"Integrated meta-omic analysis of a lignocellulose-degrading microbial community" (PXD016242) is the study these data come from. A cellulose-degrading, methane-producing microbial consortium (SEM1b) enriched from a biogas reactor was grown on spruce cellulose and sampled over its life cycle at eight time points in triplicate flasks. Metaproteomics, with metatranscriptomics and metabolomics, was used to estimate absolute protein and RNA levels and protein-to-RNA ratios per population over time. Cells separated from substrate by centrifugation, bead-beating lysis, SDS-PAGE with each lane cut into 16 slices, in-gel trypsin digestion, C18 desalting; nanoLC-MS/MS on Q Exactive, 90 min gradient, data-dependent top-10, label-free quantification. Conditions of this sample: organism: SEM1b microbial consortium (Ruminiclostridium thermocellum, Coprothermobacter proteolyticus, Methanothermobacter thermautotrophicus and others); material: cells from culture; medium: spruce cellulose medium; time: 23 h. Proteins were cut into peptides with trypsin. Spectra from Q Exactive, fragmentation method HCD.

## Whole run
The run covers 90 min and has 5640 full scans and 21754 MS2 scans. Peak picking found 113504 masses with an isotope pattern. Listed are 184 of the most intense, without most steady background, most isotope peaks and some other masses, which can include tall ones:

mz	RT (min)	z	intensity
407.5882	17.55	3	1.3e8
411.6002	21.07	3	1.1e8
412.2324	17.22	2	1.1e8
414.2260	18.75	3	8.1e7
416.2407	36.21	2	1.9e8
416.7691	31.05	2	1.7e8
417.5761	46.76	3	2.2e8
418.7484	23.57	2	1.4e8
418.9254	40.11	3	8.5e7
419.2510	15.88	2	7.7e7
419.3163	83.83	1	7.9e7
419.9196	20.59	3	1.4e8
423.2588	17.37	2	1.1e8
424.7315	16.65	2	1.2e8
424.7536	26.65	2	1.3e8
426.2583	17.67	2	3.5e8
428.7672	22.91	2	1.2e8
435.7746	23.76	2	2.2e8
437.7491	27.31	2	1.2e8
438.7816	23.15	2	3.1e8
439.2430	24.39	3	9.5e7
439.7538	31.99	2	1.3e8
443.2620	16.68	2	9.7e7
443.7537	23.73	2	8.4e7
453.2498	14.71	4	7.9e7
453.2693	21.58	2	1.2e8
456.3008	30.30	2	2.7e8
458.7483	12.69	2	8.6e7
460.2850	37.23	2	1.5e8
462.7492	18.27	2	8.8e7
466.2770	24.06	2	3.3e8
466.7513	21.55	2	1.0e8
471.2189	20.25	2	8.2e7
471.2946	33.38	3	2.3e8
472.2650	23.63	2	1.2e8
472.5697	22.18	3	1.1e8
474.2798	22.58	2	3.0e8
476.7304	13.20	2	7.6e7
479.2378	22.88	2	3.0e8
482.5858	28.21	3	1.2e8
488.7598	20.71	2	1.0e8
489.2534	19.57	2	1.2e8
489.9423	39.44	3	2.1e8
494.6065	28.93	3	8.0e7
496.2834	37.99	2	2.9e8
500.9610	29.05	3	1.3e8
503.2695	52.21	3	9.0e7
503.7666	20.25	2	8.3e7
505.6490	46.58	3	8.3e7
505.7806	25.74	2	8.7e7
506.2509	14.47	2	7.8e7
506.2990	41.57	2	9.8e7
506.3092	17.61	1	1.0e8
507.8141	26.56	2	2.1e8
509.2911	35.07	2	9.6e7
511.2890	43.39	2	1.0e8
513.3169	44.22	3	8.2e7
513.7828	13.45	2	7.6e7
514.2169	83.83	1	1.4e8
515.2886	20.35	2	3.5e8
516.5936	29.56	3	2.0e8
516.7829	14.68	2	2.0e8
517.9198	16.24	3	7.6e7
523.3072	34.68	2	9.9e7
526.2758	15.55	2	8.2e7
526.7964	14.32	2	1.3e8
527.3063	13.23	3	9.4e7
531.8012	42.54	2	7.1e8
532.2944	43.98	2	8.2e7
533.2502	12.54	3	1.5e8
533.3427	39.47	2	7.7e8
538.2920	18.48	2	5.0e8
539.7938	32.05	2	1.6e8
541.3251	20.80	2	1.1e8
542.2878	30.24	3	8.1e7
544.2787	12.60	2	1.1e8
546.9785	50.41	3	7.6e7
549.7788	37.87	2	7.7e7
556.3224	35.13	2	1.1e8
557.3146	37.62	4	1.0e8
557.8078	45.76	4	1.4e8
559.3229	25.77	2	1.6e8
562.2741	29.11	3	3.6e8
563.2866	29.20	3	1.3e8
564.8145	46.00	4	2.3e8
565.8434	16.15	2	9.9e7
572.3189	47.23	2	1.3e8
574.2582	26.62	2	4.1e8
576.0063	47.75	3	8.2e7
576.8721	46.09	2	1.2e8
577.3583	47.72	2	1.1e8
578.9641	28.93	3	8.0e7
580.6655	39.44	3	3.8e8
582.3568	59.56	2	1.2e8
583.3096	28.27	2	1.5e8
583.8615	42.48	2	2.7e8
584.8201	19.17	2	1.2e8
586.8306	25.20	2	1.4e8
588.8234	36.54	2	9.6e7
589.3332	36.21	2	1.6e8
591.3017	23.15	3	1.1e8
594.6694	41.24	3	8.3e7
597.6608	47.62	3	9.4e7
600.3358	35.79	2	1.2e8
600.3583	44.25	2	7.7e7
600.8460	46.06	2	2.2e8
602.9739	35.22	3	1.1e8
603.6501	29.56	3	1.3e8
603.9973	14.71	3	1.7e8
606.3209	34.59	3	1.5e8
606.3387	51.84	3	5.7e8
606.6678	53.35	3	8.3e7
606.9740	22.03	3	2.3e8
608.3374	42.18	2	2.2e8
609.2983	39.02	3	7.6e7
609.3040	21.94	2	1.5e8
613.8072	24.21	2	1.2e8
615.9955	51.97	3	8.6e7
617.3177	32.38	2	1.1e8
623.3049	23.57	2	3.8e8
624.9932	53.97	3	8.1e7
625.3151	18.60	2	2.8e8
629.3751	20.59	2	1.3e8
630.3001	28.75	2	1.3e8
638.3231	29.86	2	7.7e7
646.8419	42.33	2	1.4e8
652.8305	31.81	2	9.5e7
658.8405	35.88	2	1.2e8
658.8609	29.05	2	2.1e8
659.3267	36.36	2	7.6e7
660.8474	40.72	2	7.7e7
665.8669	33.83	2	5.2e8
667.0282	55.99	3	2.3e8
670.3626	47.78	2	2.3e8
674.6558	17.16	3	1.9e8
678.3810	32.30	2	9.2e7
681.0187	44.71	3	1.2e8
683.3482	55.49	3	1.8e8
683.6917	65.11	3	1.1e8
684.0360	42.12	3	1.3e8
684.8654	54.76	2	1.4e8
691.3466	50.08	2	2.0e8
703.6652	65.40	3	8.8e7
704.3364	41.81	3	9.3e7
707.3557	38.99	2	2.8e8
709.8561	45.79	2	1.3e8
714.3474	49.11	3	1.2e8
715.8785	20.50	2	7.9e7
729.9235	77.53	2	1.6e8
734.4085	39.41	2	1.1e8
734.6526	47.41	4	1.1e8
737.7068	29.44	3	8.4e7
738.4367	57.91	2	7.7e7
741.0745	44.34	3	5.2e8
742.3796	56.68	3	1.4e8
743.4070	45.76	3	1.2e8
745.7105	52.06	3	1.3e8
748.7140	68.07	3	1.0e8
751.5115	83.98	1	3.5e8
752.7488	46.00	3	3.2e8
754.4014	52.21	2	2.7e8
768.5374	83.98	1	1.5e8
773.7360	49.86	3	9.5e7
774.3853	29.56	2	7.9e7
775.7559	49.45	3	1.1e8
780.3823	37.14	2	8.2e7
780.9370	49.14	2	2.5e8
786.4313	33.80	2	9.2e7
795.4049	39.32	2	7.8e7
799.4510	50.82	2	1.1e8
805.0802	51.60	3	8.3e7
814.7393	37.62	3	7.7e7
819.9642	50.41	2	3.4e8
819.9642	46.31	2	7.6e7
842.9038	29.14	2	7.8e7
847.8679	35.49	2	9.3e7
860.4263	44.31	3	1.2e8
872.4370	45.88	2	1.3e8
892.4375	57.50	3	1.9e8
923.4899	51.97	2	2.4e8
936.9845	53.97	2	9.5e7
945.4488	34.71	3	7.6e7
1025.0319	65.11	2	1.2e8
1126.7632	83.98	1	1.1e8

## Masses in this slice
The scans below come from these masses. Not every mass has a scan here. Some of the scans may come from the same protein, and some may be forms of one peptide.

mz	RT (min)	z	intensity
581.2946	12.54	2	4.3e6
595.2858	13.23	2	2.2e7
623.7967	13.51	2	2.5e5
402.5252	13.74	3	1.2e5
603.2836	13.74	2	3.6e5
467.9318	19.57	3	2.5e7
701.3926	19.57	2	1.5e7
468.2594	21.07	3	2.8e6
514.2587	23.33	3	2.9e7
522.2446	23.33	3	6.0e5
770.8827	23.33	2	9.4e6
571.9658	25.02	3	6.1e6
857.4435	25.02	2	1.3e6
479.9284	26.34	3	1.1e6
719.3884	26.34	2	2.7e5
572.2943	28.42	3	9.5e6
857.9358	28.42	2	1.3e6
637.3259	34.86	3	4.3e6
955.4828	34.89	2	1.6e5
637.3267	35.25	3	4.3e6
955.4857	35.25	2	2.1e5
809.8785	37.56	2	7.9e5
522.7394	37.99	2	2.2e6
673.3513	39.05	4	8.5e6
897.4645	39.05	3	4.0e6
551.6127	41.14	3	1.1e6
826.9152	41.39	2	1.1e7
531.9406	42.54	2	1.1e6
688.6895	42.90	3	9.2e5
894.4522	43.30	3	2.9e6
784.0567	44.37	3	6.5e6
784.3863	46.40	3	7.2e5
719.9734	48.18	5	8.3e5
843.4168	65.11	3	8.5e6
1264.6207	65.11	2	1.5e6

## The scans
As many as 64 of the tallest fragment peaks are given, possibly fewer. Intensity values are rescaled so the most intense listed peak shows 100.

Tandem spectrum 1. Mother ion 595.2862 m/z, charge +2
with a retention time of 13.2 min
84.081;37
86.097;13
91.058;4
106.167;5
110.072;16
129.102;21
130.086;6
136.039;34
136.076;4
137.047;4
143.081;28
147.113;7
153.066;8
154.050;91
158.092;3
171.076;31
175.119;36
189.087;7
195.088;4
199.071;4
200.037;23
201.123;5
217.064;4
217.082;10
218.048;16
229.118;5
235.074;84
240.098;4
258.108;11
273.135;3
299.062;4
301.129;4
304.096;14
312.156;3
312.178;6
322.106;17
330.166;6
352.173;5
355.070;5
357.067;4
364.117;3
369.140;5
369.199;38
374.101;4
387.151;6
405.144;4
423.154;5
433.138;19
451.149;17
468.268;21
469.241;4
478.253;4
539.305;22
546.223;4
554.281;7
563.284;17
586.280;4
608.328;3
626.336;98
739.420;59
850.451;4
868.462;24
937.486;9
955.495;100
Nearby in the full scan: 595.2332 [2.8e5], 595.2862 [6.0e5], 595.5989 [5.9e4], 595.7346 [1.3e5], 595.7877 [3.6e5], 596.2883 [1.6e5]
Best match: SM(+15.99)SEISAVGHR - 99%
Fragment annotation: 175.119 = y1 | 312.178 = y2 | 369.199 = y3 | 468.268 = y4 | 539.305 = y5 | 626.336 = y6 | 739.420 = y7 | 868.462 = y8 | 955.495 = y9 | 478.253 = y9++ | 235.074 = b2 | 322.106 = b3 | 451.149 = b4 | 158.092 = y1-NH3 | 352.173 = y3-NH3 | 608.328 = y6-H2O | 850.451 = y8-H2O | 937.486 = y9-H2O | 469.241 = y9-H2O++ | 171.076 = b2-CH4SO | 217.064 = b2-H2O | 258.108 = b3-CH4SO | 304.096 = b3-H2O | 387.151 = b4-CH4SO | 433.138 = b4-H2O | 546.223 = b5-H2O | 423.154 = a4 | 563.284 = precursor-CH4SO++ | 586.280 = precursor-H2O++ | 189.087 = internal SE-CO | 195.088 = internal GH | 199.071 = internal SE-H2O | 201.123 = internal IS | 217.082 = internal SE | 312.156 = internal SEI-H2O | 330.166 = internal SEI | 364.117 = internal M(+15.99)SE | 86.097 = immonium L/I | 110.072 = immonium H

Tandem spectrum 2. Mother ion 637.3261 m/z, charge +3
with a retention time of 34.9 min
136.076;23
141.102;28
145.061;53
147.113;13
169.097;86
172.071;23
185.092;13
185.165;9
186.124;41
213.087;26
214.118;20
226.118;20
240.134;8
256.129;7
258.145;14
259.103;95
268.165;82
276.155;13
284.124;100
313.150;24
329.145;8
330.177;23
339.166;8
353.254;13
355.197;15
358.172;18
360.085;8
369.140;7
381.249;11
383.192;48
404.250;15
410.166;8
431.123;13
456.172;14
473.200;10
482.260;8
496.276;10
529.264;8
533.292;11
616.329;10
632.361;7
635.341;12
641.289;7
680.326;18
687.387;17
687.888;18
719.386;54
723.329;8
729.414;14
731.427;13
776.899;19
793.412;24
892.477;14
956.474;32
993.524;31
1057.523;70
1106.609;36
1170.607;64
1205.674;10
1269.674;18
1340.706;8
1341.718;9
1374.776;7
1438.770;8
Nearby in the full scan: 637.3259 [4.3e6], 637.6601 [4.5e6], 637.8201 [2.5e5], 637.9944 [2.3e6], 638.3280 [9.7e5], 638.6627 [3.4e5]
Best match: SGNVDPAVITYLM(+15.99)EKEK - 99%
Fragment annotation: 147.113 = y1 | 276.155 = y2 | 404.250 = y3 | 533.292 = y4 | 680.326 = y5 | 793.412 = y6 | 956.474 = y7 | 1057.523 = y8 | 529.264 = y8++ | 1170.607 = y9 | 1269.674 = y10 | 635.341 = y10++ | 1340.706 = y11 | 719.386 = y12++ | 776.899 = y13++ | 145.061 = b2 | 259.103 = b3 | 358.172 = b4 | 473.200 = b5 | 641.289 = b7 | 258.145 = y2-H2O | 616.329 = y5-CH4SO | 729.414 = y6-CH4SO | 892.477 = y7-CH4SO | 993.524 = y8-CH4SO | 1106.609 = y9-CH4SO | 1205.674 = y10-CH4SO | 687.387 = y12-CH4SO++ | 456.172 = b5-NH3 | 723.329 = b8-NH3 | 330.177 = a4 | 141.102 = internal PA-CO | 169.097 = internal PA | 172.071 = internal GN | 185.092 = internal DP-CO | 186.124 = internal NV-CO | 213.087 = internal DP | 214.118 = internal NV | 268.165 = internal PAV | 284.124 = internal DPA | 329.145 = internal NVD | 381.249 = internal PAVI | 383.192 = internal VDPA | 136.076 = immonium Y | 687.888 = y12-CH4SO++ 13C | 1341.718 = y11 13C

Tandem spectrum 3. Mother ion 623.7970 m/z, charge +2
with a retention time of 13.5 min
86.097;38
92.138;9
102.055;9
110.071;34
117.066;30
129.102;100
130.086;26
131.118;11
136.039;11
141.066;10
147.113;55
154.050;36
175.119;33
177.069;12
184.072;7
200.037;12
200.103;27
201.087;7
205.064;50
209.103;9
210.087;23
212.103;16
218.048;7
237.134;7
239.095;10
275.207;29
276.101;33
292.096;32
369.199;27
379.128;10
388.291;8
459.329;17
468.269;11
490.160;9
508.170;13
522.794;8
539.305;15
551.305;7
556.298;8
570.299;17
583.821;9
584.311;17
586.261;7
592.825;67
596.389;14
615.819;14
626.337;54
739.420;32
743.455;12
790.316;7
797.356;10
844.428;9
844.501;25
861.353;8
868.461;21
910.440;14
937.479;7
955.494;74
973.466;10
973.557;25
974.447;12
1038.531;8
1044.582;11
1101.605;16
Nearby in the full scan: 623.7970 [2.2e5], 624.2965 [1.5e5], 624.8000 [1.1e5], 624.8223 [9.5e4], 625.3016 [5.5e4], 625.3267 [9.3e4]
Against scan 1, this peptide measures about 57.02 Da heavier. Shared peaks include that scan's y1, y3, y4, y5, y6, y7, y8 and y9. Moved by the same mass: scan 1's b2 to 292.096, b3 to 379.128, b4 to 508.170.
Best match: (+57.02)-SM(+15.99)SEISAVGHR - 80%
Fragment annotation: 175.119 = y1 | 369.199 = y3 | 468.269 = y4 | 539.305 = y5 | 626.337 = y6 | 739.420 = y7 | 868.461 = y8 | 955.494 = y9 | 292.096 = b2 | 379.128 = b3 | 508.170 = b4 | 937.479 = y9-H2O | 1038.531 = y10-CH4SO | 490.160 = b4-H2O | 117.066 = a1 | 86.097 = immonium L/I | 102.055 = immonium E | 110.071 = immonium H

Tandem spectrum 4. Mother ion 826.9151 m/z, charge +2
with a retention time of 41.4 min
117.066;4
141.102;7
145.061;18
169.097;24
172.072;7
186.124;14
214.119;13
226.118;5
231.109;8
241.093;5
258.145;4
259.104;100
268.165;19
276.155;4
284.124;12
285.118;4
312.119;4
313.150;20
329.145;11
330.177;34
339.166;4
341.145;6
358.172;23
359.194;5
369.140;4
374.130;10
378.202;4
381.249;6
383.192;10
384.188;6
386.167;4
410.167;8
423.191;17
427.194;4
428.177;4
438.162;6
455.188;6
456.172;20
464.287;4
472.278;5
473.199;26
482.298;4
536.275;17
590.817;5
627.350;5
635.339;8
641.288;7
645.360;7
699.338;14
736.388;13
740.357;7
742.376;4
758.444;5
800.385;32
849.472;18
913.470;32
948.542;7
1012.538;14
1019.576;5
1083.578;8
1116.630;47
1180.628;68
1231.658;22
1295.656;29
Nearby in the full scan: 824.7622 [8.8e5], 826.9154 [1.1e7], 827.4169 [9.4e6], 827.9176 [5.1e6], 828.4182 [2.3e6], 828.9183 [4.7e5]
Relative to scan 2, the neutral mass is about 257.14 Da lighter. Recurring here: scan 2's b2, b3, b4, b5, b7 and y2. Shifted by that mass: that scan's y5 to 423.191 (y3 here), y6 to 536.275 (y4 here), y7 to 699.338 (y5 here), y8 to 800.385 (y6 here), y9 to 913.470 (y7 here).
Best match: SGNVDPAVITYLM(+15.99)EK - 99%
Fragment annotation: 276.155 = y2 | 423.191 = y3 | 536.275 = y4 | 699.338 = y5 | 800.385 = y6 | 913.470 = y7 | 1012.538 = y8 | 1083.578 = y9 | 1180.628 = y10 | 590.817 = y10++ | 1295.656 = y11 | 145.061 = b2 | 259.104 = b3 | 358.172 = b4 | 473.199 = b5 | 641.288 = b7 | 740.357 = b8 | 258.145 = y2-H2O | 359.194 = y3-CH4SO | 472.278 = y4-CH4SO | 635.339 = y5-CH4SO | 736.388 = y6-CH4SO | 849.472 = y7-CH4SO | 948.542 = y8-CH4SO | 1019.576 = y9-CH4SO | 1116.630 = y10-CH4SO | 1231.658 = y11-CH4SO | 241.093 = b3-H2O | 341.145 = b4-NH3 | 455.188 = b5-H2O | 456.172 = b5-NH3 | 117.066 = a2 | 231.109 = a3 | 330.177 = a4 | 141.102 = internal PA-CO | 169.097 = internal PA | 172.072 = internal GN | 186.124 = internal NV-CO | 214.119 = internal NV | 268.165 = internal PAV | 284.124 = internal DPA | 329.145 = internal NVD | 378.202 = internal ITY | 381.249 = internal PAVI | 383.192 = internal VDPA | 386.167 = internal GNVD | 482.298 = internal PAVIT | 645.360 = internal PAVITY

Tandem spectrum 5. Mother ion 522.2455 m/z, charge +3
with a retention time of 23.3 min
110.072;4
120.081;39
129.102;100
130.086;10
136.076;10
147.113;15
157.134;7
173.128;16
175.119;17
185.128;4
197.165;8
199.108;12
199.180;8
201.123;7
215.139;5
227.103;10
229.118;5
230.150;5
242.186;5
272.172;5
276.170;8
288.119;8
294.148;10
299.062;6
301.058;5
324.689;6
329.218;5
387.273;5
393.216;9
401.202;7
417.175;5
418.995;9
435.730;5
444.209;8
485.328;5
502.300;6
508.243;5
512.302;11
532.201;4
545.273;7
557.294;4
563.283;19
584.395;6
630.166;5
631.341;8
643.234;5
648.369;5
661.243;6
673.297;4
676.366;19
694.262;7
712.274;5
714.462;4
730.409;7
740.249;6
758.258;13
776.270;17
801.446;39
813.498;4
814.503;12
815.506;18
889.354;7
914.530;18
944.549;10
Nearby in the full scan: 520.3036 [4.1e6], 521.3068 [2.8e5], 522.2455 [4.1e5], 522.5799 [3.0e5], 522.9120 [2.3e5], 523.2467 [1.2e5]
Best match: FKESAIIDEDVM(+15.99)K plus an aluminium ion in place of three protons (+23.958 Da), site not determined - 90%
Fragment annotation: 147.113 = y1 | 294.148 = y2 | 393.216 = y3 | 508.243 = y4 | 661.243 = y5 | 776.270 = y6 | 889.354 = y7 | 276.170 = b2 | 563.283 = b5 | 676.366 = b6 | 129.102 = y1-H2O | 130.086 = y1-NH3 | 230.150 = y2-CH4SO | 329.218 = y3-CH4SO | 643.234 = y5-H2O | 712.274 = y6-CH4SO | 758.258 = y6-H2O | 545.273 = b5-H2O | 648.369 = a6 | 288.119 = internal ESA | 401.202 = internal ESAI | 120.081 = immonium F

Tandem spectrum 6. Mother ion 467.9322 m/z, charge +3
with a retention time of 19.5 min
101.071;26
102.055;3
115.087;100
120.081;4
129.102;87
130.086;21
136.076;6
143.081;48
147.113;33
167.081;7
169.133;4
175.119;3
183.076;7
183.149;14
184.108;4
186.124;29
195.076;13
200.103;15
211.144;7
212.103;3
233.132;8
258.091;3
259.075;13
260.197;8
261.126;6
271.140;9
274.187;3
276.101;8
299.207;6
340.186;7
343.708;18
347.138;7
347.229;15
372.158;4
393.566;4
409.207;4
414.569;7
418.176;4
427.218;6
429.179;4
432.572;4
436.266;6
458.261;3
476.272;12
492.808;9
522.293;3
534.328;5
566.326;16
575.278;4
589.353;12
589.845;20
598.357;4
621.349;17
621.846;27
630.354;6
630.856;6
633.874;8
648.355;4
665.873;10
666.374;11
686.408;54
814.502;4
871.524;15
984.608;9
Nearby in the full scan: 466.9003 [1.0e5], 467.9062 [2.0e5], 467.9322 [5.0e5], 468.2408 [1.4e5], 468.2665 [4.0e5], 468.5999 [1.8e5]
Best match: AAQM(+15.99)LGKPIESLK - 99%
Fragment annotation: 147.113 = y1 | 260.197 = y2 | 347.229 = y3 | 476.272 = y4 | 589.353 = y5 | 686.408 = y6 | 343.708 = y6++ | 814.502 = y7 | 871.524 = y8 | 436.266 = y8++ | 984.608 = y9 | 492.808 = y9++ | 566.326 = y10++ | 630.354 = y11++ | 665.873 = y12++ | 143.081 = b2 | 271.140 = b3 | 418.176 = b4 | 129.102 = y1-H2O | 130.086 = y1-NH3 | 458.261 = y4-H2O | 534.328 = y10-CH4SO++ | 598.357 = y11-CH4SO++ | 621.349 = y11-H2O++ | 621.846 = y11-NH3++ | 633.874 = y12-CH4SO++ | 115.087 = a2 | 183.149 = internal PI-CO | 186.124 = internal GK | 200.103 = internal AQ | 211.144 = internal PI | 233.132 = internal M(+15.99)L-CO | 261.126 = internal M(+15.99)L | 276.101 = internal QM(+15.99) | 299.207 = internal LGK | 340.186 = internal PIE | 347.138 = internal AQM(+15.99) | 427.218 = internal PIES | 101.071 = immonium Q | 102.055 = immonium E | 630.856 = y11++ 13C | 666.374 = y12++ 13C

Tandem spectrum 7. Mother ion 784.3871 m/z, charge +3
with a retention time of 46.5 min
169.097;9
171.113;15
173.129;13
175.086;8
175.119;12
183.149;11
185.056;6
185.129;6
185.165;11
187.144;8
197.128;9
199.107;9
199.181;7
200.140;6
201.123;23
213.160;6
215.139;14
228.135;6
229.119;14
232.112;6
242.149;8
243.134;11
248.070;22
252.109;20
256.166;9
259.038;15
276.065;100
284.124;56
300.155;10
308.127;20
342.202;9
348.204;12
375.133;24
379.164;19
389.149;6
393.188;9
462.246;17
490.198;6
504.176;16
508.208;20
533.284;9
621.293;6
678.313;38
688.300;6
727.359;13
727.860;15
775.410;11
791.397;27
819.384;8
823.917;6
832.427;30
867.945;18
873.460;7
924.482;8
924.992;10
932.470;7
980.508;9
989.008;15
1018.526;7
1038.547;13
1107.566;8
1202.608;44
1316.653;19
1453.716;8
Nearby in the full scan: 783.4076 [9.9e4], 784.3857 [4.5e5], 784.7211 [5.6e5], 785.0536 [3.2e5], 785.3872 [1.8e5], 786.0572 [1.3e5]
Best match: unidentified

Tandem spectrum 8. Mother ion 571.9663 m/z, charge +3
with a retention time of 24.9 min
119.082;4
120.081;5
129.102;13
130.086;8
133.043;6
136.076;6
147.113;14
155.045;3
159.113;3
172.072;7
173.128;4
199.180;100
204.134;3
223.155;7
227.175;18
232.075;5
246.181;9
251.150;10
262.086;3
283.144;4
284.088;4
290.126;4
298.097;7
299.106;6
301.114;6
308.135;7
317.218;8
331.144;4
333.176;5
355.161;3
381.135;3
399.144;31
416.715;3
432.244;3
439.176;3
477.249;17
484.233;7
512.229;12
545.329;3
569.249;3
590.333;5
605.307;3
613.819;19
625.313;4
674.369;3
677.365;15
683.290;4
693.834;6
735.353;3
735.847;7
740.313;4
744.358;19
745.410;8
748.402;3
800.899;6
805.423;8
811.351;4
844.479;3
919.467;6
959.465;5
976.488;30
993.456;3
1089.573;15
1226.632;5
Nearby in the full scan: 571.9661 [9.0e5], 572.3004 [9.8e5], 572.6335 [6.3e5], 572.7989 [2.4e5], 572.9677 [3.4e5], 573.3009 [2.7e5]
Best match: LITC(+57.02)HLGNGASIC(+57.02)AVK - 99%
Fragment annotation: 147.113 = y1 | 246.181 = y2 | 317.218 = y3 | 159.113 = y3++ | 477.249 = y4 | 590.333 = y5 | 677.365 = y6 | 748.402 = y7 | 805.423 = y8 | 919.467 = y9 | 976.488 = y10 | 1089.573 = y11 | 1226.632 = y12 | 613.819 = y12++ | 693.834 = y13++ | 744.358 = y14++ | 800.899 = y15++ | 227.175 = b2 | 625.313 = b5 | 129.102 = y1-H2O | 130.086 = y1-NH3 | 959.465 = y10-NH3 | 605.307 = y12-NH3++ | 735.353 = y14-H2O++ | 735.847 = y14-NH3++ | 199.180 = a2 | 172.072 = internal GN | 223.155 = internal HL-CO | 232.075 = internal C(+57.02)A | 251.150 = internal HL | 262.086 = internal TC(+57.02) | 298.097 = internal C(+57.02)H | 331.144 = internal C(+57.02)AV | 381.135 = internal TC(+57.02)H-H2O | 399.144 = internal TC(+57.02)H | 512.229 = internal ITC(+57.02)H | 133.043 = immonium C(cam)

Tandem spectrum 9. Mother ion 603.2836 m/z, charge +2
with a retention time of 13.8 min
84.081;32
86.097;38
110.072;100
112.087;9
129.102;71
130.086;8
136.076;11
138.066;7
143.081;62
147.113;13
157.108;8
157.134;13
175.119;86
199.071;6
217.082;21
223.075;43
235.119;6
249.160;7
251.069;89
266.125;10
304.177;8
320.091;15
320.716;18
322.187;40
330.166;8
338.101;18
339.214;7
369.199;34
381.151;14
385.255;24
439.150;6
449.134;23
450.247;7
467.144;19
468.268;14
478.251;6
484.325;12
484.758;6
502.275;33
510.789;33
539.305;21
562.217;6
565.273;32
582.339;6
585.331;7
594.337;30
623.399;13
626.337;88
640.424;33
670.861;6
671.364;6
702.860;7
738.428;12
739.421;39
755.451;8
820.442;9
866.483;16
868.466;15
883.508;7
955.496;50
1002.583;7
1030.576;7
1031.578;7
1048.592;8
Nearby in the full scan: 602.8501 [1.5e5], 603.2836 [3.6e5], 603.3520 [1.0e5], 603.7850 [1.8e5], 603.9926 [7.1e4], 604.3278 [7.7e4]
Against scan 1, the neutral mass is about 15.99 Da heavier. Shared peaks include that scan's y3, y4, y5, y6, y7, y8, y9 and y9++. Moved by the same mass: that scan's b2 to 251.069, b3 to 338.101, b4 to 467.144.
Best match: SM(+31.99)SEISAVGHR - 90%
Fragment annotation: 175.119 = y1 | 369.199 = y3 | 468.268 = y4 | 539.305 = y5 | 626.337 = y6 | 739.421 = y7 | 868.466 = y8 | 955.496 = y9 | 478.251 = y9++ | 251.069 = b2 | 338.101 = b3 | 467.144 = b4 | 157.108 = y1-H2O | 320.091 = b3-H2O | 449.134 = b4-H2O | 562.217 = b5-H2O | 223.075 = a2 | 439.150 = a4 | 199.071 = internal SE-H2O | 217.082 = internal SE | 330.166 = internal SEI | 86.097 = immonium L/I | 110.072 = immonium H | 112.087 = immonium R-NH3

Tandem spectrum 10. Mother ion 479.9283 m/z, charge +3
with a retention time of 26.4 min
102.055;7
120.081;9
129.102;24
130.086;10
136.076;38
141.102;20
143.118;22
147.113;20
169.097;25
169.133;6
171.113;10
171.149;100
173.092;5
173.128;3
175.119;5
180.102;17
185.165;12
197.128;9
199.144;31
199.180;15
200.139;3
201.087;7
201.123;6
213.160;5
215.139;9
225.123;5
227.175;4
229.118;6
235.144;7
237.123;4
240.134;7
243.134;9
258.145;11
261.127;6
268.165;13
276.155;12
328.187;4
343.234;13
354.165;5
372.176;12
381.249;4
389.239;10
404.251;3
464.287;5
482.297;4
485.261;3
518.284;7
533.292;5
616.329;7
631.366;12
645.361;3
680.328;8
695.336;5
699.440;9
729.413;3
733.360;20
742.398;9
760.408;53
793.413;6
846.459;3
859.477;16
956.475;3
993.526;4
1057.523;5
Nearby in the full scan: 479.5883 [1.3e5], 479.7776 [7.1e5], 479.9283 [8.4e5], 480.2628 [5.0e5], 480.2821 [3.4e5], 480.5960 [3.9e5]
Against scan 2, this peptide measures about 472.19 Da lighter. Recurring here: scan 2's y1, y2, y3, y4, y5, y6, y7 and y8. Moved by the same mass: that scan's b7 to 169.097 (b2 here).
Best match: PAVITYLM(+15.99)EKEK - 99%
Fragment annotation: 147.113 = y1 | 276.155 = y2 | 404.251 = y3 | 533.292 = y4 | 680.328 = y5 | 793.413 = y6 | 956.475 = y7 | 1057.523 = y8 | 169.097 = b2 | 268.165 = b3 | 381.249 = b4 | 482.297 = b5 | 645.361 = b6 | 129.102 = y1-H2O | 130.086 = y1-NH3 | 258.145 = y2-H2O | 616.329 = y5-CH4SO | 729.413 = y6-CH4SO | 993.526 = y8-CH4SO | 464.287 = b5-H2O | 141.102 = a2 | 102.055 = immonium E | 136.076 = immonium Y

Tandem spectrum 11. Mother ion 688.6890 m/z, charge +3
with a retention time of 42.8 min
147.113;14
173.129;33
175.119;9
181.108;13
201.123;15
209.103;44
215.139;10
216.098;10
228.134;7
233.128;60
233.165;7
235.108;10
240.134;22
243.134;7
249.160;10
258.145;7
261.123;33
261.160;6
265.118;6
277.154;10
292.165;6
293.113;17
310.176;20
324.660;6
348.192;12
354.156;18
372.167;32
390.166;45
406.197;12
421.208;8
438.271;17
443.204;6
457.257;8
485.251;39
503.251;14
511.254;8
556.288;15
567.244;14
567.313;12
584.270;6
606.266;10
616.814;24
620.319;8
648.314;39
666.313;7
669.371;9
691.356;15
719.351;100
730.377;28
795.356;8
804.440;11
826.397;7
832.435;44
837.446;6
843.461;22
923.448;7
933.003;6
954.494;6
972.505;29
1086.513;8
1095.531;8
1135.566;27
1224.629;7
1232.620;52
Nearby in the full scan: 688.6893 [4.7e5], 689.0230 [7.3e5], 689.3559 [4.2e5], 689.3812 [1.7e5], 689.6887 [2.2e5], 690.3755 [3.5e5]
Best match: HAYIYALPYEIYEKYK - 99%
Fragment annotation: 147.113 = y1 | 310.176 = y2 | 438.271 = y3 | 567.313 = y4 | 730.377 = y5 | 843.461 = y6 | 972.505 = y7 | 1135.566 = y8 | 1232.620 = y9 | 616.814 = y9++ | 209.103 = b2 | 372.167 = b3 | 485.251 = b4 | 648.314 = b5 | 324.660 = b5++ | 719.351 = b6 | 832.435 = b7 | 292.165 = y2-H2O | 954.494 = y7-H2O | 354.156 = b3-H2O | 181.108 = a2 | 457.257 = a4 | 620.319 = a5 | 691.356 = a6 | 804.440 = a7 | 215.139 = internal EI-CO | 233.128 = internal PY-CO | 235.108 = internal AY | 240.134 = internal EK-H2O | 243.134 = internal EI | 249.160 = internal YI-CO | 258.145 = internal EK | 261.123 = internal PY | 265.118 = internal YE-CO | 277.154 = internal YI | 293.113 = internal YE | 348.192 = internal AYI | 390.166 = internal PYE | 406.197 = internal YEI | 421.208 = internal YEK | 503.251 = internal LPYE | 511.254 = internal AYIY | 584.270 = internal YEKY | 666.313 = internal PYEIY | 795.356 = internal PYEIYE

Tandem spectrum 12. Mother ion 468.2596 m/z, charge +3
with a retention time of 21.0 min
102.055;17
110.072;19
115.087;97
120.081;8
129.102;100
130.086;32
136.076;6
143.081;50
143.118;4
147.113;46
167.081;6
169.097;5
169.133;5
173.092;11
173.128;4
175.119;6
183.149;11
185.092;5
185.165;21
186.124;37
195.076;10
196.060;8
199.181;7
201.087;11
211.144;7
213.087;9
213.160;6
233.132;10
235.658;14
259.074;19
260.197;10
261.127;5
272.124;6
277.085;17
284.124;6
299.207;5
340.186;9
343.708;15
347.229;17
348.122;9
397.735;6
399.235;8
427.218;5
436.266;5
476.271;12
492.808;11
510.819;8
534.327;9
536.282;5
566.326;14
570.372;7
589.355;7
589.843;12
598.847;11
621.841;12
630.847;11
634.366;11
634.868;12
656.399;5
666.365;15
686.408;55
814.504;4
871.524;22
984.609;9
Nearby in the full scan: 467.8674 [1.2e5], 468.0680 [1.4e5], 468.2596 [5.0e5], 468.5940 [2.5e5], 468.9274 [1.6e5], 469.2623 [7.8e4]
Against scan 6, the neutral mass is about 0.98 Da heavier. The peaks in common include scan 6's y6, y6++, y7, y8, y8++, y9, y9++ and y10++. Moved by the same mass, divided by the ion's charge: scan 6's b3 to 272.124, y11++ to 630.847, y12++ to 666.365.
Best match: AAQ(+0.98)M(+15.99)LGKPIESLK - 99%
Fragment annotation: 147.113 = y1 | 260.197 = y2 | 347.229 = y3 | 476.271 = y4 | 589.355 = y5 | 686.408 = y6 | 343.708 = y6++ | 814.504 = y7 | 871.524 = y8 | 436.266 = y8++ | 984.609 = y9 | 492.808 = y9++ | 566.326 = y10++ | 630.847 = y11++ | 666.365 = y12++ | 143.081 = b2 | 272.124 = b3 | 129.102 = y1-H2O | 130.086 = y1-NH3 | 534.327 = y10-CH4SO++ | 598.847 = y11-CH4SO++ | 621.841 = y11-H2O++ | 634.366 = y12-CH4SO++ | 115.087 = a2 | 173.092 = internal AQ(+0.98)-CO | 183.149 = internal PI-CO | 186.124 = internal GK | 201.087 = internal AQ(+0.98) | 211.144 = internal PI | 233.132 = internal M(+15.99)L-CO | 261.127 = internal M(+15.99)L | 277.085 = internal Q(+0.98)M(+15.99) | 299.207 = internal LGK | 340.186 = internal PIE | 348.122 = internal AQ(+0.98)M(+15.99) | 427.218 = internal PIES | 102.055 = immonium E | 634.868 = y12-CH4SO++ 13C

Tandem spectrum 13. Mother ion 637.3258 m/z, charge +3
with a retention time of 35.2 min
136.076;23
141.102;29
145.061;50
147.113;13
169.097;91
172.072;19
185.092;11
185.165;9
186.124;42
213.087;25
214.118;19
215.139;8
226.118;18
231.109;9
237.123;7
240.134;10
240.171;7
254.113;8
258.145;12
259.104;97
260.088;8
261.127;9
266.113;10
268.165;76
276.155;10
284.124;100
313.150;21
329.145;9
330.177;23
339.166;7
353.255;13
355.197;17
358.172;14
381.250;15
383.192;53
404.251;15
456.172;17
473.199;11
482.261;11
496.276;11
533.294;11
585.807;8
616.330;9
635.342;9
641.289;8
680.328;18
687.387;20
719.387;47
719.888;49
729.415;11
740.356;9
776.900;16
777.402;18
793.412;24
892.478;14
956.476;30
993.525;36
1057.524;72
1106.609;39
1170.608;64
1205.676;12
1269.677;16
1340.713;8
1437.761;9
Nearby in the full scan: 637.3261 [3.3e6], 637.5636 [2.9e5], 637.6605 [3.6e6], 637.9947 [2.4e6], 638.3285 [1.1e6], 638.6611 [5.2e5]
Same precursor as scan 2 and at about the same time. Shared peaks include scan 2's y7, y8, y9, y10, y10++, y11, y12++ and y13++.
Best match: SGNVDPAVITYLM(+15.99)EKEK - 99%
Fragment annotation: 147.113 = y1 | 276.155 = y2 | 404.251 = y3 | 533.294 = y4 | 680.328 = y5 | 793.412 = y6 | 956.476 = y7 | 1057.524 = y8 | 1170.608 = y9 | 585.807 = y9++ | 1269.677 = y10 | 635.342 = y10++ | 1340.713 = y11 | 1437.761 = y12 | 719.387 = y12++ | 776.900 = y13++ | 145.061 = b2 | 259.104 = b3 | 358.172 = b4 | 473.199 = b5 | 641.289 = b7 | 740.356 = b8 | 258.145 = y2-H2O | 616.330 = y5-CH4SO | 729.415 = y6-CH4SO | 892.478 = y7-CH4SO | 993.525 = y8-CH4SO | 1106.609 = y9-CH4SO | 1205.676 = y10-CH4SO | 687.387 = y12-CH4SO++ | 456.172 = b5-NH3 | 231.109 = a3 | 330.177 = a4 | 141.102 = internal PA-CO | 169.097 = internal PA | 172.072 = internal GN | 185.092 = internal DP-CO | 186.124 = internal NV-CO | 213.087 = internal DP | 214.118 = internal NV | 215.139 = internal IT | 261.127 = internal LM(+15.99) | 268.165 = internal PAV | 284.124 = internal DPA | 329.145 = internal NVD | 381.250 = internal PAVI | 383.192 = internal VDPA | 136.076 = immonium Y | 719.888 = y12++ 13C | 777.402 = y13++ 13C

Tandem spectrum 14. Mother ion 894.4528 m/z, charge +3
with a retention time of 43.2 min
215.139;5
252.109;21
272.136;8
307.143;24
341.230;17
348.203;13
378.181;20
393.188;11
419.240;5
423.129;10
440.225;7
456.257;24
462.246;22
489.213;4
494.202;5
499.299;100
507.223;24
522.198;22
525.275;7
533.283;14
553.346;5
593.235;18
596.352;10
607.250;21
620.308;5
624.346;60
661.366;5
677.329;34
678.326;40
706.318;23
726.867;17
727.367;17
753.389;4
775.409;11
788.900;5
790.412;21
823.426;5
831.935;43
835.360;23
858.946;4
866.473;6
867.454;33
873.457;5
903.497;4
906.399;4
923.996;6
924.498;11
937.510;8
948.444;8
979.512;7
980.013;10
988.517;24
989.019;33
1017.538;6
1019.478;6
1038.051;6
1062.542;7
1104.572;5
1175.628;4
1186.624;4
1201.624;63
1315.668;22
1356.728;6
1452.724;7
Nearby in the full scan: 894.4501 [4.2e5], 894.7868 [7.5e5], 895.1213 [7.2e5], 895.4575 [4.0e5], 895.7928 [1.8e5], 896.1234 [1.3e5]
Best match: AIRDC(+47.98)VELAPLHNPSNIIGIEAC(+57.02)K - 90%
Fragment annotation: 307.143 = y2 | 378.181 = y3 | 507.223 = y4 | 620.308 = y5 | 677.329 = y6 | 790.412 = y7 | 903.497 = y8 | 1017.538 = y9 | 1104.572 = y10 | 1201.624 = y11 | 1315.668 = y12 | 1452.724 = y13 | 726.867 = y13++ | 831.935 = y15++ | 867.454 = y16++ | 923.996 = y17++ | 988.517 = y18++ | 1038.051 = y19++ | 341.230 = b3 | 456.257 = b4 | 607.250 = b5 | 706.318 = b6 | 835.360 = b7 | 948.444 = b8 | 1019.478 = b9 | 489.213 = y4-H2O | 823.426 = y15-NH3++ | 858.946 = y16-NH3++ | 979.512 = y18-H2O++ | 980.013 = y18-NH3++ | 678.326 = a6 | 252.109 = internal HN | 272.136 = internal RD | 348.203 = internal PLH | 419.240 = internal APLH | 423.129 = internal RDC(+47.98) | 462.246 = internal PLHN | 522.198 = internal RDC(+47.98)V | 727.367 = y13++ 13C | 924.498 = y17++ 13C | 989.019 = y18++ 13C

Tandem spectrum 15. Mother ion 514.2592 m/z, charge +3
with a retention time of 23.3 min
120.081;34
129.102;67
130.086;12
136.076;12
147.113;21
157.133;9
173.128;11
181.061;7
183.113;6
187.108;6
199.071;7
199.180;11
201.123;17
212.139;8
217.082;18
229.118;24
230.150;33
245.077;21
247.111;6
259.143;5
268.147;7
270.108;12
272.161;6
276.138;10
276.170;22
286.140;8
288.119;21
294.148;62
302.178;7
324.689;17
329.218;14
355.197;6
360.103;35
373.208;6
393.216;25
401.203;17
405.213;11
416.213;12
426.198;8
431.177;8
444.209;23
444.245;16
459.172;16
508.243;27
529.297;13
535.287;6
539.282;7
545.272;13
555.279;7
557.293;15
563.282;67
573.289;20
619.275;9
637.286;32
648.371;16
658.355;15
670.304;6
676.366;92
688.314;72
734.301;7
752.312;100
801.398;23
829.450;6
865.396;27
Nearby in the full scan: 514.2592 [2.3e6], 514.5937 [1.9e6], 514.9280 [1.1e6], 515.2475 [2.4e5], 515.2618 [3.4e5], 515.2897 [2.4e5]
Relative to scan 5, this peptide measures about 23.96 Da lighter. Recurring here: that scan's b2, b5, b6, y1, y2, y3 and y4. Shifted by that mass: scan 5's y5 to 637.286, y6 to 752.312, y7 to 865.396.
Best match: FKESAIIDEDVM(+15.99)K - 99%
Fragment annotation: 147.113 = y1 | 294.148 = y2 | 393.216 = y3 | 508.243 = y4 | 637.286 = y5 | 752.312 = y6 | 865.396 = y7 | 276.170 = b2 | 405.213 = b3 | 563.282 = b5 | 676.366 = b6 | 129.102 = y1-H2O | 130.086 = y1-NH3 | 230.150 = y2-CH4SO | 276.138 = y2-H2O | 329.218 = y3-CH4SO | 444.245 = y4-CH4SO | 573.289 = y5-CH4SO | 619.275 = y5-H2O | 688.314 = y6-CH4SO | 734.301 = y6-H2O | 801.398 = y7-CH4SO | 259.143 = b2-NH3 | 545.272 = b5-H2O | 658.355 = b6-H2O | 535.287 = a5 | 648.371 = a6 | 199.071 = internal ES-H2O | 201.123 = internal ID-CO | 217.082 = internal ES | 229.118 = internal ID | 245.077 = internal DE | 247.111 = internal VM(+15.99) | 270.108 = internal ESA-H2O | 272.161 = internal SAI | 288.119 = internal ESA | 360.103 = internal DED | 401.203 = internal ESAI | 416.213 = internal KESA | 459.172 = internal DEDV | 120.081 = immonium F

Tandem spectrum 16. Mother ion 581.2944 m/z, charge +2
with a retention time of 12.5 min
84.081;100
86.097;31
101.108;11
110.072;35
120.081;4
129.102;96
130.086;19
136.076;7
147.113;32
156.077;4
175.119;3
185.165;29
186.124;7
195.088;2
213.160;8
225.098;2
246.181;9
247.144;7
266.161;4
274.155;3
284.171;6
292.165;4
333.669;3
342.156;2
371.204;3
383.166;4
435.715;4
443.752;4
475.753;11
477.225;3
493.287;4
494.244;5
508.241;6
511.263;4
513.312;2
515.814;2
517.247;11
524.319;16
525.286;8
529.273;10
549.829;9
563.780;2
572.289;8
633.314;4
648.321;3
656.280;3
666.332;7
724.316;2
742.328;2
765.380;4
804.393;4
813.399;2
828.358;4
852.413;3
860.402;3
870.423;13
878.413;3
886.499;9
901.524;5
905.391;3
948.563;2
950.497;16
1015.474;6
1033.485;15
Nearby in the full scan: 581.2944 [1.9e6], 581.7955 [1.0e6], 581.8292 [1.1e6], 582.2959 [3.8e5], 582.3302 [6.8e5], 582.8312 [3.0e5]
Best match: KYGFHGTSHK - 99%
Fragment annotation: 147.113 = y1 | 284.171 = y2 | 371.204 = y3 | 529.273 = y5 | 666.332 = y6 | 333.669 = y6++ | 813.399 = y7 | 870.423 = y8 | 435.715 = y8++ | 1033.485 = y9 | 517.247 = y9++ | 292.165 = b2 | 633.314 = b5 | 878.413 = b8 | 1015.474 = b9 | 508.241 = b9++ | 129.102 = y1-H2O | 130.086 = y1-NH3 | 266.161 = y2-H2O | 511.263 = y5-H2O | 648.321 = y6-H2O | 852.413 = y8-H2O | 274.155 = b2-H2O | 860.402 = b8-H2O | 101.108 = a1 | 572.289 = precursor-H2O++ | 342.156 = internal GFH | 383.166 = internal HGTS | 84.081 = immonium K-NH3 | 110.072 = immonium H | 120.081 = immonium F | 136.076 = immonium Y

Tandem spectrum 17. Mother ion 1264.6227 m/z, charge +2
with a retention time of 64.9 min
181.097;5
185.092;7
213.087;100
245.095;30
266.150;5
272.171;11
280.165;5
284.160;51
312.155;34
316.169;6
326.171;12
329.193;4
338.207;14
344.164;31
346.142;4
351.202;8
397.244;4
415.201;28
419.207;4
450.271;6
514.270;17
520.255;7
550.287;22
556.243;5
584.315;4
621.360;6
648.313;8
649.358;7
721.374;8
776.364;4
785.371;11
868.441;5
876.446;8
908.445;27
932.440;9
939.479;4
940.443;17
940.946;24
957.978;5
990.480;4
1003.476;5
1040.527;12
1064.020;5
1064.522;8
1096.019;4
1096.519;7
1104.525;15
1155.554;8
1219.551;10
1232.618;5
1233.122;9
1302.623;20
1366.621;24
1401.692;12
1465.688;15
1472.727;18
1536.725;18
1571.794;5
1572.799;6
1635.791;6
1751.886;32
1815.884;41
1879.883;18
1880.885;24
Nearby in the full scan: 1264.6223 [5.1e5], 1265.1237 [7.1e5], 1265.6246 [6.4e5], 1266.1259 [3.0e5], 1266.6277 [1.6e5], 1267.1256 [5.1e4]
Best match: (-17.03)-QILPDVPM(+15.99)VAVFDTAFHQTM(+15.99)PR - 99%
Fragment annotation: 272.171 = y2 | 419.207 = y3 | 520.255 = y4 | 648.313 = y5 | 785.371 = y6 | 932.440 = y7 | 1003.476 = y8 | 1104.525 = y9 | 1219.551 = y10 | 1366.621 = y11 | 1465.688 = y12 | 1536.725 = y13 | 1635.791 = y14 | 1879.883 = y16 | 940.443 = y16++ | 1096.019 = y19++ | 338.207 = b3 | 550.287 = b5 | 649.358 = b6 | 584.315 = y5-CH4SO | 721.374 = y6-CH4SO | 868.441 = y7-CH4SO | 939.479 = y8-CH4SO | 1040.527 = y9-CH4SO | 1155.554 = y10-CH4SO | 1302.623 = y11-CH4SO | 1401.692 = y12-CH4SO | 1472.727 = y13-CH4SO | 1571.794 = y14-CH4SO | 1815.884 = y16-CH4SO | 908.445 = y16-CH4SO++ | 1064.020 = y19-CH4SO++ | 621.360 = a6 | 1232.618 = precursor-CH4SO++ | 312.155 = internal PDV | 326.171 = internal LPD | 344.164 = internal VPM(+15.99) | 346.142 = internal TM(+15.99)P | 415.201 = internal PM(+15.99)VA | 514.270 = internal PM(+15.99)VAV | 556.243 = internal PDVPM(+15.99) | 940.946 = y16++ 13C | 1064.522 = y19-CH4SO++ 13C | 1096.519 = y19++ 13C | 1233.122 = precursor-CH4SO++ 13C | 1572.799 = y14-CH4SO 13C | 1880.885 = y16 13C

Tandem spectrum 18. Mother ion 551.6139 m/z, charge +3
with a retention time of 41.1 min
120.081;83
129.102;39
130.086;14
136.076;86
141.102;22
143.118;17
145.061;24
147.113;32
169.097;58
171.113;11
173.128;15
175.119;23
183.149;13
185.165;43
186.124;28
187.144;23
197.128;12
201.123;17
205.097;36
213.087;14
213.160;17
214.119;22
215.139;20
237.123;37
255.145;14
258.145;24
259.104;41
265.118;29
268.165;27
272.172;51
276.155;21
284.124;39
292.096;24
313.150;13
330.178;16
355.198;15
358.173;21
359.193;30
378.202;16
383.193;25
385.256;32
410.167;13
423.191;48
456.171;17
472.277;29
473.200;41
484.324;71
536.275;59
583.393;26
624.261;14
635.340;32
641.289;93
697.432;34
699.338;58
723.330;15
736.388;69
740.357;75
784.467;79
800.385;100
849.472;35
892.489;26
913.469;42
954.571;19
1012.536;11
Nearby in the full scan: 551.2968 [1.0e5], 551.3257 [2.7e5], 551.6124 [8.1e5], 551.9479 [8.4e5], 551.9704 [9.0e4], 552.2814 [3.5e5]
Same neutral mass as scan 4, in a different charge state and at about the same time. The peaks in common include scan 4's b8, y2, y3, y4, y5, y6, y7 and y8.
Best match: SGNVDPAVITYLM(+15.99)EK - 99%
Fragment annotation: 147.113 = y1 | 276.155 = y2 | 423.191 = y3 | 536.275 = y4 | 699.338 = y5 | 800.385 = y6 | 913.469 = y7 | 1012.536 = y8 | 145.061 = b2 | 259.104 = b3 | 358.173 = b4 | 473.200 = b5 | 641.289 = b7 | 740.357 = b8 | 129.102 = y1-H2O | 130.086 = y1-NH3 | 258.145 = y2-H2O | 359.193 = y3-CH4SO | 472.277 = y4-CH4SO | 635.340 = y5-CH4SO | 736.388 = y6-CH4SO | 849.472 = y7-CH4SO | 456.171 = b5-NH3 | 624.261 = b7-NH3 | 723.330 = b8-NH3 | 330.178 = a4 | 268.165 = internal PAV | 284.124 = internal DPA | 378.202 = internal ITY | 383.193 = internal VDPA | 136.076 = immonium Y

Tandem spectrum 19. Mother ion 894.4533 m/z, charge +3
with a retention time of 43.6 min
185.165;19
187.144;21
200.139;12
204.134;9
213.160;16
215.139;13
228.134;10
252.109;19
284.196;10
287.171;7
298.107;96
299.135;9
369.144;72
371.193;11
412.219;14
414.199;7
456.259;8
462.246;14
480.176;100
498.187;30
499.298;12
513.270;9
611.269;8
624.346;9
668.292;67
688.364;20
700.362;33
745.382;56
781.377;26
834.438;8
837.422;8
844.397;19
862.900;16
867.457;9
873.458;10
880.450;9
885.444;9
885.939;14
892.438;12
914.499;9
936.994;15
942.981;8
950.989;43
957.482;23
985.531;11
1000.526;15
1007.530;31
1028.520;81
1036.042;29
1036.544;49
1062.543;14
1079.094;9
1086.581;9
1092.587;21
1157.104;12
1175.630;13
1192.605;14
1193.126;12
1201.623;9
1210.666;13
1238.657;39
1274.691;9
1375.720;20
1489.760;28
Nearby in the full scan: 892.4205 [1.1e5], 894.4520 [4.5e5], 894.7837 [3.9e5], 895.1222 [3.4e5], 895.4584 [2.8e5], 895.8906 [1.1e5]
Best match: AIRDC(+57.02)VELAPLHNPSNIIGIEAC(+47.98)K - 85%
Fragment annotation: 298.107 = y2 | 369.144 = y3 | 498.187 = y4 | 611.269 = y5 | 668.292 = y6 | 781.377 = y7 | 456.259 = b4 | 844.397 = b7 | 957.482 = b8 | 1028.520 = b9 | 1238.657 = b11 | 1375.720 = b12 | 688.364 = b12++ | 1489.760 = b13 | 745.382 = b13++ | 837.422 = b15++ | 950.989 = b17++ | 1007.530 = b18++ | 1036.042 = b19++ | 1092.587 = b20++ | 1157.104 = b21++ | 480.176 = y4-H2O | 885.444 = b16-H2O++ | 885.939 = b16-NH3++ | 1000.526 = a9 | 1210.666 = a11 | 200.139 = internal NI-CO | 228.134 = internal NI | 252.109 = internal HN | 284.196 = internal IIG | 299.135 = internal NPS | 371.193 = internal GIEA | 412.219 = internal PSNI | 462.246 = internal PLHN | 1036.544 = b19++ 13C

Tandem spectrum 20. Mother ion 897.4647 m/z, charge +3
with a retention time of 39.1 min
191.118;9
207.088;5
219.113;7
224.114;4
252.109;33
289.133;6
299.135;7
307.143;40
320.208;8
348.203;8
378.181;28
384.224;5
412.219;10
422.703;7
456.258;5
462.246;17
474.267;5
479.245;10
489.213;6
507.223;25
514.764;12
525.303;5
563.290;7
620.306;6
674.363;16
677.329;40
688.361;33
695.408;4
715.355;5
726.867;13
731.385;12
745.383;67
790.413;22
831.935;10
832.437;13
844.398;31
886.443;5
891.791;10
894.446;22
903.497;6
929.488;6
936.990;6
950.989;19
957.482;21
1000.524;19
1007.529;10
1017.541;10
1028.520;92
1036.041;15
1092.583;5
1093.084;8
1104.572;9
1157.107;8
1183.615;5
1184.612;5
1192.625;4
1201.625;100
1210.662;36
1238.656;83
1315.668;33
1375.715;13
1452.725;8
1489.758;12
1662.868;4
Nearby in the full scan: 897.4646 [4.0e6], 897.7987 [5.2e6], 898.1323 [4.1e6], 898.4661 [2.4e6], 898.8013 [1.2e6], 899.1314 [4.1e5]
Relative to scan 19, the neutral mass is about 9.03 Da heavier. Recurring here: scan 19's b12++, b13, b13++, b17++, b18++, b19++, b20++ and b21++. Shifted by that mass: scan 19's y2 to 307.143, y3 to 378.181, y4 to 507.223, y5 to 620.306, y6 to 677.329.
Best match: AIRDC(+57.02)VELAPLHNPSNIIGIEAC(+57.02)K - 99%
Fragment annotation: 307.143 = y2 | 378.181 = y3 | 507.223 = y4 | 620.306 = y5 | 677.329 = y6 | 790.413 = y7 | 903.497 = y8 | 1017.541 = y9 | 1104.572 = y10 | 1201.625 = y11 | 1315.668 = y12 | 1452.725 = y13 | 726.867 = y13++ | 1662.868 = y15 | 831.935 = y15++ | 456.258 = b4 | 715.355 = b6 | 844.398 = b7 | 422.703 = b7++ | 957.482 = b8 | 479.245 = b8++ | 1028.520 = b9 | 514.764 = b9++ | 563.290 = b10++ | 1238.656 = b11 | 1375.715 = b12 | 688.361 = b12++ | 1489.758 = b13 | 745.383 = b13++ | 894.446 = b16++ | 950.989 = b17++ | 1007.529 = b18++ | 1036.041 = b19++ | 1092.583 = b20++ | 1157.107 = b21++ | 1192.625 = b22++ | 289.133 = y2-H2O | 489.213 = y4-H2O | 1183.615 = y11-H2O | 929.488 = a8 | 1000.524 = a9 | 1210.662 = a11 | 891.791 = precursor-NH3+++ | 224.114 = internal HN-CO | 252.109 = internal HN | 299.135 = internal NPS | 348.203 = internal PLH | 412.219 = internal PSNI | 462.246 = internal PLHN | 525.303 = internal PSNII | 832.437 = y15++ 13C | 1093.084 = b20++ 13C | 1184.612 = y11-H2O 13C

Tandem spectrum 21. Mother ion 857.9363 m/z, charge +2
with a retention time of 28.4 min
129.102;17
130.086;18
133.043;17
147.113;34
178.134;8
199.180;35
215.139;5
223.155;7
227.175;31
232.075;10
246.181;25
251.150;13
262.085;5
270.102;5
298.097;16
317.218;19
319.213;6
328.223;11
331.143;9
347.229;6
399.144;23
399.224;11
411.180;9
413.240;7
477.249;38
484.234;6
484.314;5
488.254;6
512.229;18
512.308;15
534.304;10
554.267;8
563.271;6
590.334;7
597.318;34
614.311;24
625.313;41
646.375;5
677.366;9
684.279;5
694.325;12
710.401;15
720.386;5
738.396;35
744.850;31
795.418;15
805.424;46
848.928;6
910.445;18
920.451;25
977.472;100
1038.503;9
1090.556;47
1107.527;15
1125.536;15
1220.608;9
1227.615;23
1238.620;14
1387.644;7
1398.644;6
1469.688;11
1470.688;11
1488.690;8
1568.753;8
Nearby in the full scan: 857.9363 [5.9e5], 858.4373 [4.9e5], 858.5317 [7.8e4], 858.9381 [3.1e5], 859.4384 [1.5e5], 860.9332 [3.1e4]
Relative to scan 8, the neutral mass is about 0.98 Da heavier. Recurring here: scan 8's b5, y1, y2, y3, y4, y5, y6 and y8. Shifted by that mass, divided by the ion's charge: that scan's y9 to 920.451, y10 to 977.472, y11 to 1090.556, y12 to 1227.615, y12++ to 614.311.
Best match: LITC(+57.02)HLGN(+0.98)GASIC(+57.02)AVK - 99%
Fragment annotation: 147.113 = y1 | 246.181 = y2 | 317.218 = y3 | 477.249 = y4 | 590.334 = y5 | 677.366 = y6 | 805.424 = y8 | 920.451 = y9 | 977.472 = y10 | 1090.556 = y11 | 1227.615 = y12 | 614.311 = y12++ | 1387.644 = y13 | 694.325 = y13++ | 1488.690 = y14 | 744.850 = y14++ | 227.175 = b2 | 328.223 = b3 | 488.254 = b4 | 625.313 = b5 | 738.396 = b6 | 795.418 = b7 | 910.445 = b8 | 484.234 = b9++ | 1038.503 = b10 | 1125.536 = b11 | 563.271 = b11++ | 1238.620 = b12 | 1398.644 = b13 | 1469.688 = b14 | 1568.753 = b15 | 129.102 = y1-H2O | 130.086 = y1-NH3 | 1470.688 = y14-H2O | 720.386 = b6-H2O | 1107.527 = b11-H2O | 554.267 = b11-H2O++ | 1220.608 = b12-H2O | 199.180 = a2 | 597.318 = a5 | 710.401 = a6 | 848.928 = precursor-H2O++ | 215.139 = internal IT | 223.155 = internal HL-CO | 232.075 = internal C(+57.02)A | 251.150 = internal HL | 262.085 = internal TC(+57.02) | 270.102 = internal C(+57.02)H-CO | 298.097 = internal C(+57.02)H | 331.143 = internal C(+57.02)AV | 399.144 = internal TC(+57.02)H | 411.180 = internal C(+57.02)HL | 512.229 = internal ITC(+57.02)H | 133.043 = immonium C(cam)

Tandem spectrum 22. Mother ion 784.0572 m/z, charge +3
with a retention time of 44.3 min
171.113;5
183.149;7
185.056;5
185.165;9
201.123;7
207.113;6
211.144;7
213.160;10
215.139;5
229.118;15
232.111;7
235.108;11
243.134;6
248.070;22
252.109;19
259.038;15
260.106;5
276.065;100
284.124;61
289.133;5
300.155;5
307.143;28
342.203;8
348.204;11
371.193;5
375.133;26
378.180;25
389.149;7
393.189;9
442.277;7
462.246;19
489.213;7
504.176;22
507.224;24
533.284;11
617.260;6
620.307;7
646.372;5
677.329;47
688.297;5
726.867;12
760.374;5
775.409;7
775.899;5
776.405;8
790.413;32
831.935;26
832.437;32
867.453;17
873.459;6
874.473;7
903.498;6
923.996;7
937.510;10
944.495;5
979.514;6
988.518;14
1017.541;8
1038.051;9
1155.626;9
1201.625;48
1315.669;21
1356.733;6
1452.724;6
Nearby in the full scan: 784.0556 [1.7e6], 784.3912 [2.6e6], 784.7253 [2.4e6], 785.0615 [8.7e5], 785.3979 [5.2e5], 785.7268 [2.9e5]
Relative to scan 20, this peptide measures about 340.22 Da lighter. Recurring here: scan 20's y7, y8, y9, y11, y12, y13, y13++ and y15++. Shifted by that mass: scan 20's b6 to 375.133 (b3 here), b7 to 504.176 (b4 here), b8 to 617.260 (b5 here), b9 to 688.297 (b6 here).
Best match: DC(+57.02)VELAPLHNPSNIIGIEAC(+57.02)K - 99%
Fragment annotation: 307.143 = y2 | 378.180 = y3 | 507.224 = y4 | 620.307 = y5 | 677.329 = y6 | 790.413 = y7 | 903.498 = y8 | 1017.541 = y9 | 1201.625 = y11 | 1315.669 = y12 | 1452.724 = y13 | 726.867 = y13++ | 831.935 = y15++ | 867.453 = y16++ | 923.996 = y17++ | 988.518 = y18++ | 1038.051 = y19++ | 276.065 = b2 | 375.133 = b3 | 504.176 = b4 | 617.260 = b5 | 688.297 = b6 | 289.133 = y2-H2O | 489.213 = y4-H2O | 979.514 = y18-H2O++ | 248.070 = a2 | 171.113 = internal IG | 183.149 = internal PL-CO | 201.123 = internal VE-CO | 211.144 = internal PL | 215.139 = internal EL-CO | 229.118 = internal VE | 232.111 = internal C(+57.02)V-CO | 243.134 = internal EL | 252.109 = internal HN | 260.106 = internal C(+57.02)V | 300.155 = internal GIE | 342.203 = internal VEL | 348.204 = internal PLH | 371.193 = internal GIEA | 389.149 = internal C(+57.02)VE | 462.246 = internal PLHN | 832.437 = y15++ 13C

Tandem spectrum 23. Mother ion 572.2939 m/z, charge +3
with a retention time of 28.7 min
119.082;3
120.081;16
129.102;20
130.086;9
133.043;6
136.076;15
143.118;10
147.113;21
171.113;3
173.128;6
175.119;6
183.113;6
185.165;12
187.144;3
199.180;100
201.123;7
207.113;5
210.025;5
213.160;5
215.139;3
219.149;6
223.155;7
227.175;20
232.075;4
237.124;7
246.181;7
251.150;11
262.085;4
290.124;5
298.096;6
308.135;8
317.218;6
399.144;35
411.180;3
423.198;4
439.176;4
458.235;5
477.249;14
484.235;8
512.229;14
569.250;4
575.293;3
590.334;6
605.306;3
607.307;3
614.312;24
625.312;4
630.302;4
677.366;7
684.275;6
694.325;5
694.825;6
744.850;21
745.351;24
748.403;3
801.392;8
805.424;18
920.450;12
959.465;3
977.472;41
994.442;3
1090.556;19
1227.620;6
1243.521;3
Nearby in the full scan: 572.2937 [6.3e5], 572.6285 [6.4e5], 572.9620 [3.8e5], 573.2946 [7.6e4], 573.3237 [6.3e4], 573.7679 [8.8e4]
The same neutral mass as scan 21, at another charge and at about the same time. Recurring here: that scan's y8, y9, y10, y11, y12, y12++, y13++ and y14++.
Best match: LITC(+57.02)HLGN(+0.98)GASIC(+57.02)AVK - 99%
Fragment annotation: 147.113 = y1 | 246.181 = y2 | 317.218 = y3 | 477.249 = y4 | 590.334 = y5 | 677.366 = y6 | 748.403 = y7 | 805.424 = y8 | 920.450 = y9 | 977.472 = y10 | 1090.556 = y11 | 1227.620 = y12 | 614.312 = y12++ | 694.325 = y13++ | 744.850 = y14++ | 801.392 = y15++ | 227.175 = b2 | 625.312 = b5 | 484.235 = b9++ | 129.102 = y1-H2O | 130.086 = y1-NH3 | 959.465 = y10-H2O | 605.306 = y12-H2O++ | 607.307 = b5-H2O | 199.180 = a2 | 143.118 = internal LG-CO | 171.113 = internal LG | 173.128 = internal SI-CO | 183.113 = internal SI-H2O | 187.144 = internal IT-CO | 201.123 = internal SI | 215.139 = internal IT | 223.155 = internal HL-CO | 232.075 = internal C(+57.02)A | 251.150 = internal HL | 262.085 = internal TC(+57.02) | 298.096 = internal C(+57.02)H | 399.144 = internal TC(+57.02)H | 411.180 = internal C(+57.02)HL | 423.198 = internal HLGN(+0.98) | 512.229 = internal ITC(+57.02)H | 133.043 = immonium C(cam) | 694.825 = y13++ 13C | 745.351 = y14++ 13C

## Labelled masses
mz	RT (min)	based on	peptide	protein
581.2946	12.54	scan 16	KYGFHGTSHK	ackA
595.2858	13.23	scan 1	SM(+15.99)SEISAVGHR	ackA
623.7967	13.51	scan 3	(+57.02)-SM(+15.99)SEISAVGHR (uncertain)	ackA, if the peptide is right
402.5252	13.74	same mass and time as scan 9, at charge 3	SM(+31.99)SEISAVGHR	ackA
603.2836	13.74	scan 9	SM(+31.99)SEISAVGHR	ackA
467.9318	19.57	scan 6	AAQM(+15.99)LGKPIESLK	ackA
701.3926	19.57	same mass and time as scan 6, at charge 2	AAQM(+15.99)LGKPIESLK	ackA
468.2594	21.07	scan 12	AAQ(+0.98)M(+15.99)LGKPIESLK	ackA
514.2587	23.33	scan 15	FKESAIIDEDVM(+15.99)K	ackA
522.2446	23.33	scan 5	FKESAIIDEDVM(+15.99)K, carrying an aluminium ion in place of three protons (+23.958 Da) at an undetermined site	ackA
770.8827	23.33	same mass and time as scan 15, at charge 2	FKESAIIDEDVM(+15.99)K	ackA
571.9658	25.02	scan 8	LITC(+57.02)HLGNGASIC(+57.02)AVK	ackA
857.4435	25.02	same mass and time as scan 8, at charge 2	LITC(+57.02)HLGNGASIC(+57.02)AVK	ackA
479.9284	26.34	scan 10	PAVITYLM(+15.99)EKEK	ackA
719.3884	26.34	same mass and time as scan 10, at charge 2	PAVITYLM(+15.99)EKEK	ackA
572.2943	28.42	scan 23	LITC(+57.02)HLGN(+0.98)GASIC(+57.02)AVK	ackA
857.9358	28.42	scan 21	LITC(+57.02)HLGN(+0.98)GASIC(+57.02)AVK	ackA
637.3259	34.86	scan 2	SGNVDPAVITYLM(+15.99)EKEK	ackA
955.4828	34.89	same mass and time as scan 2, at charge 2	SGNVDPAVITYLM(+15.99)EKEK	ackA
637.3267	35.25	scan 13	SGNVDPAVITYLM(+15.99)EKEK	ackA
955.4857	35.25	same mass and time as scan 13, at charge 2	SGNVDPAVITYLM(+15.99)EKEK	ackA
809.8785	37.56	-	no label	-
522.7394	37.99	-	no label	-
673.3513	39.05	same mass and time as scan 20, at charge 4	AIRDC(+57.02)VELAPLHNPSNIIGIEAC(+57.02)K	ackA
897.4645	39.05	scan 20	AIRDC(+57.02)VELAPLHNPSNIIGIEAC(+57.02)K	ackA
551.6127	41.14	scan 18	SGNVDPAVITYLM(+15.99)EK	ackA
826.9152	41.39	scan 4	SGNVDPAVITYLM(+15.99)EK	ackA
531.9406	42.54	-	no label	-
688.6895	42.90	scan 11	HAYIYALPYEIYEKYK	ackA
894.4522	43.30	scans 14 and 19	AIRDC(+47.98)VELAPLHNPSNIIGIEAC(+57.02)K	ackA
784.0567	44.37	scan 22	DC(+57.02)VELAPLHNPSNIIGIEAC(+57.02)K	ackA
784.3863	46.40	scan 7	no label	-
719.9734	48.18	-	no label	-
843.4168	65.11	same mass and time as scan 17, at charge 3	(-17.03)-QILPDVPM(+15.99)VAVFDTAFHQTM(+15.99)PR	ackA
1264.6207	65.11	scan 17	(-17.03)-QILPDVPM(+15.99)VAVFDTAFHQTM(+15.99)PR	ackA

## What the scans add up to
- Scans 1, 2, 4, 5, 6, 8, 9, 10, 11, 12, 13, 14, 15, 16, 17, 18, 19, 20, 21, 22 and 23: 12 peptides of Acetate kinase (ackA, O52594, Acetivibrio thermocellus). These scans cover residues 81-91, 99-173, 176-185, 191-219 and 242-258 of its 399 residues. Scan 3 may belong here too.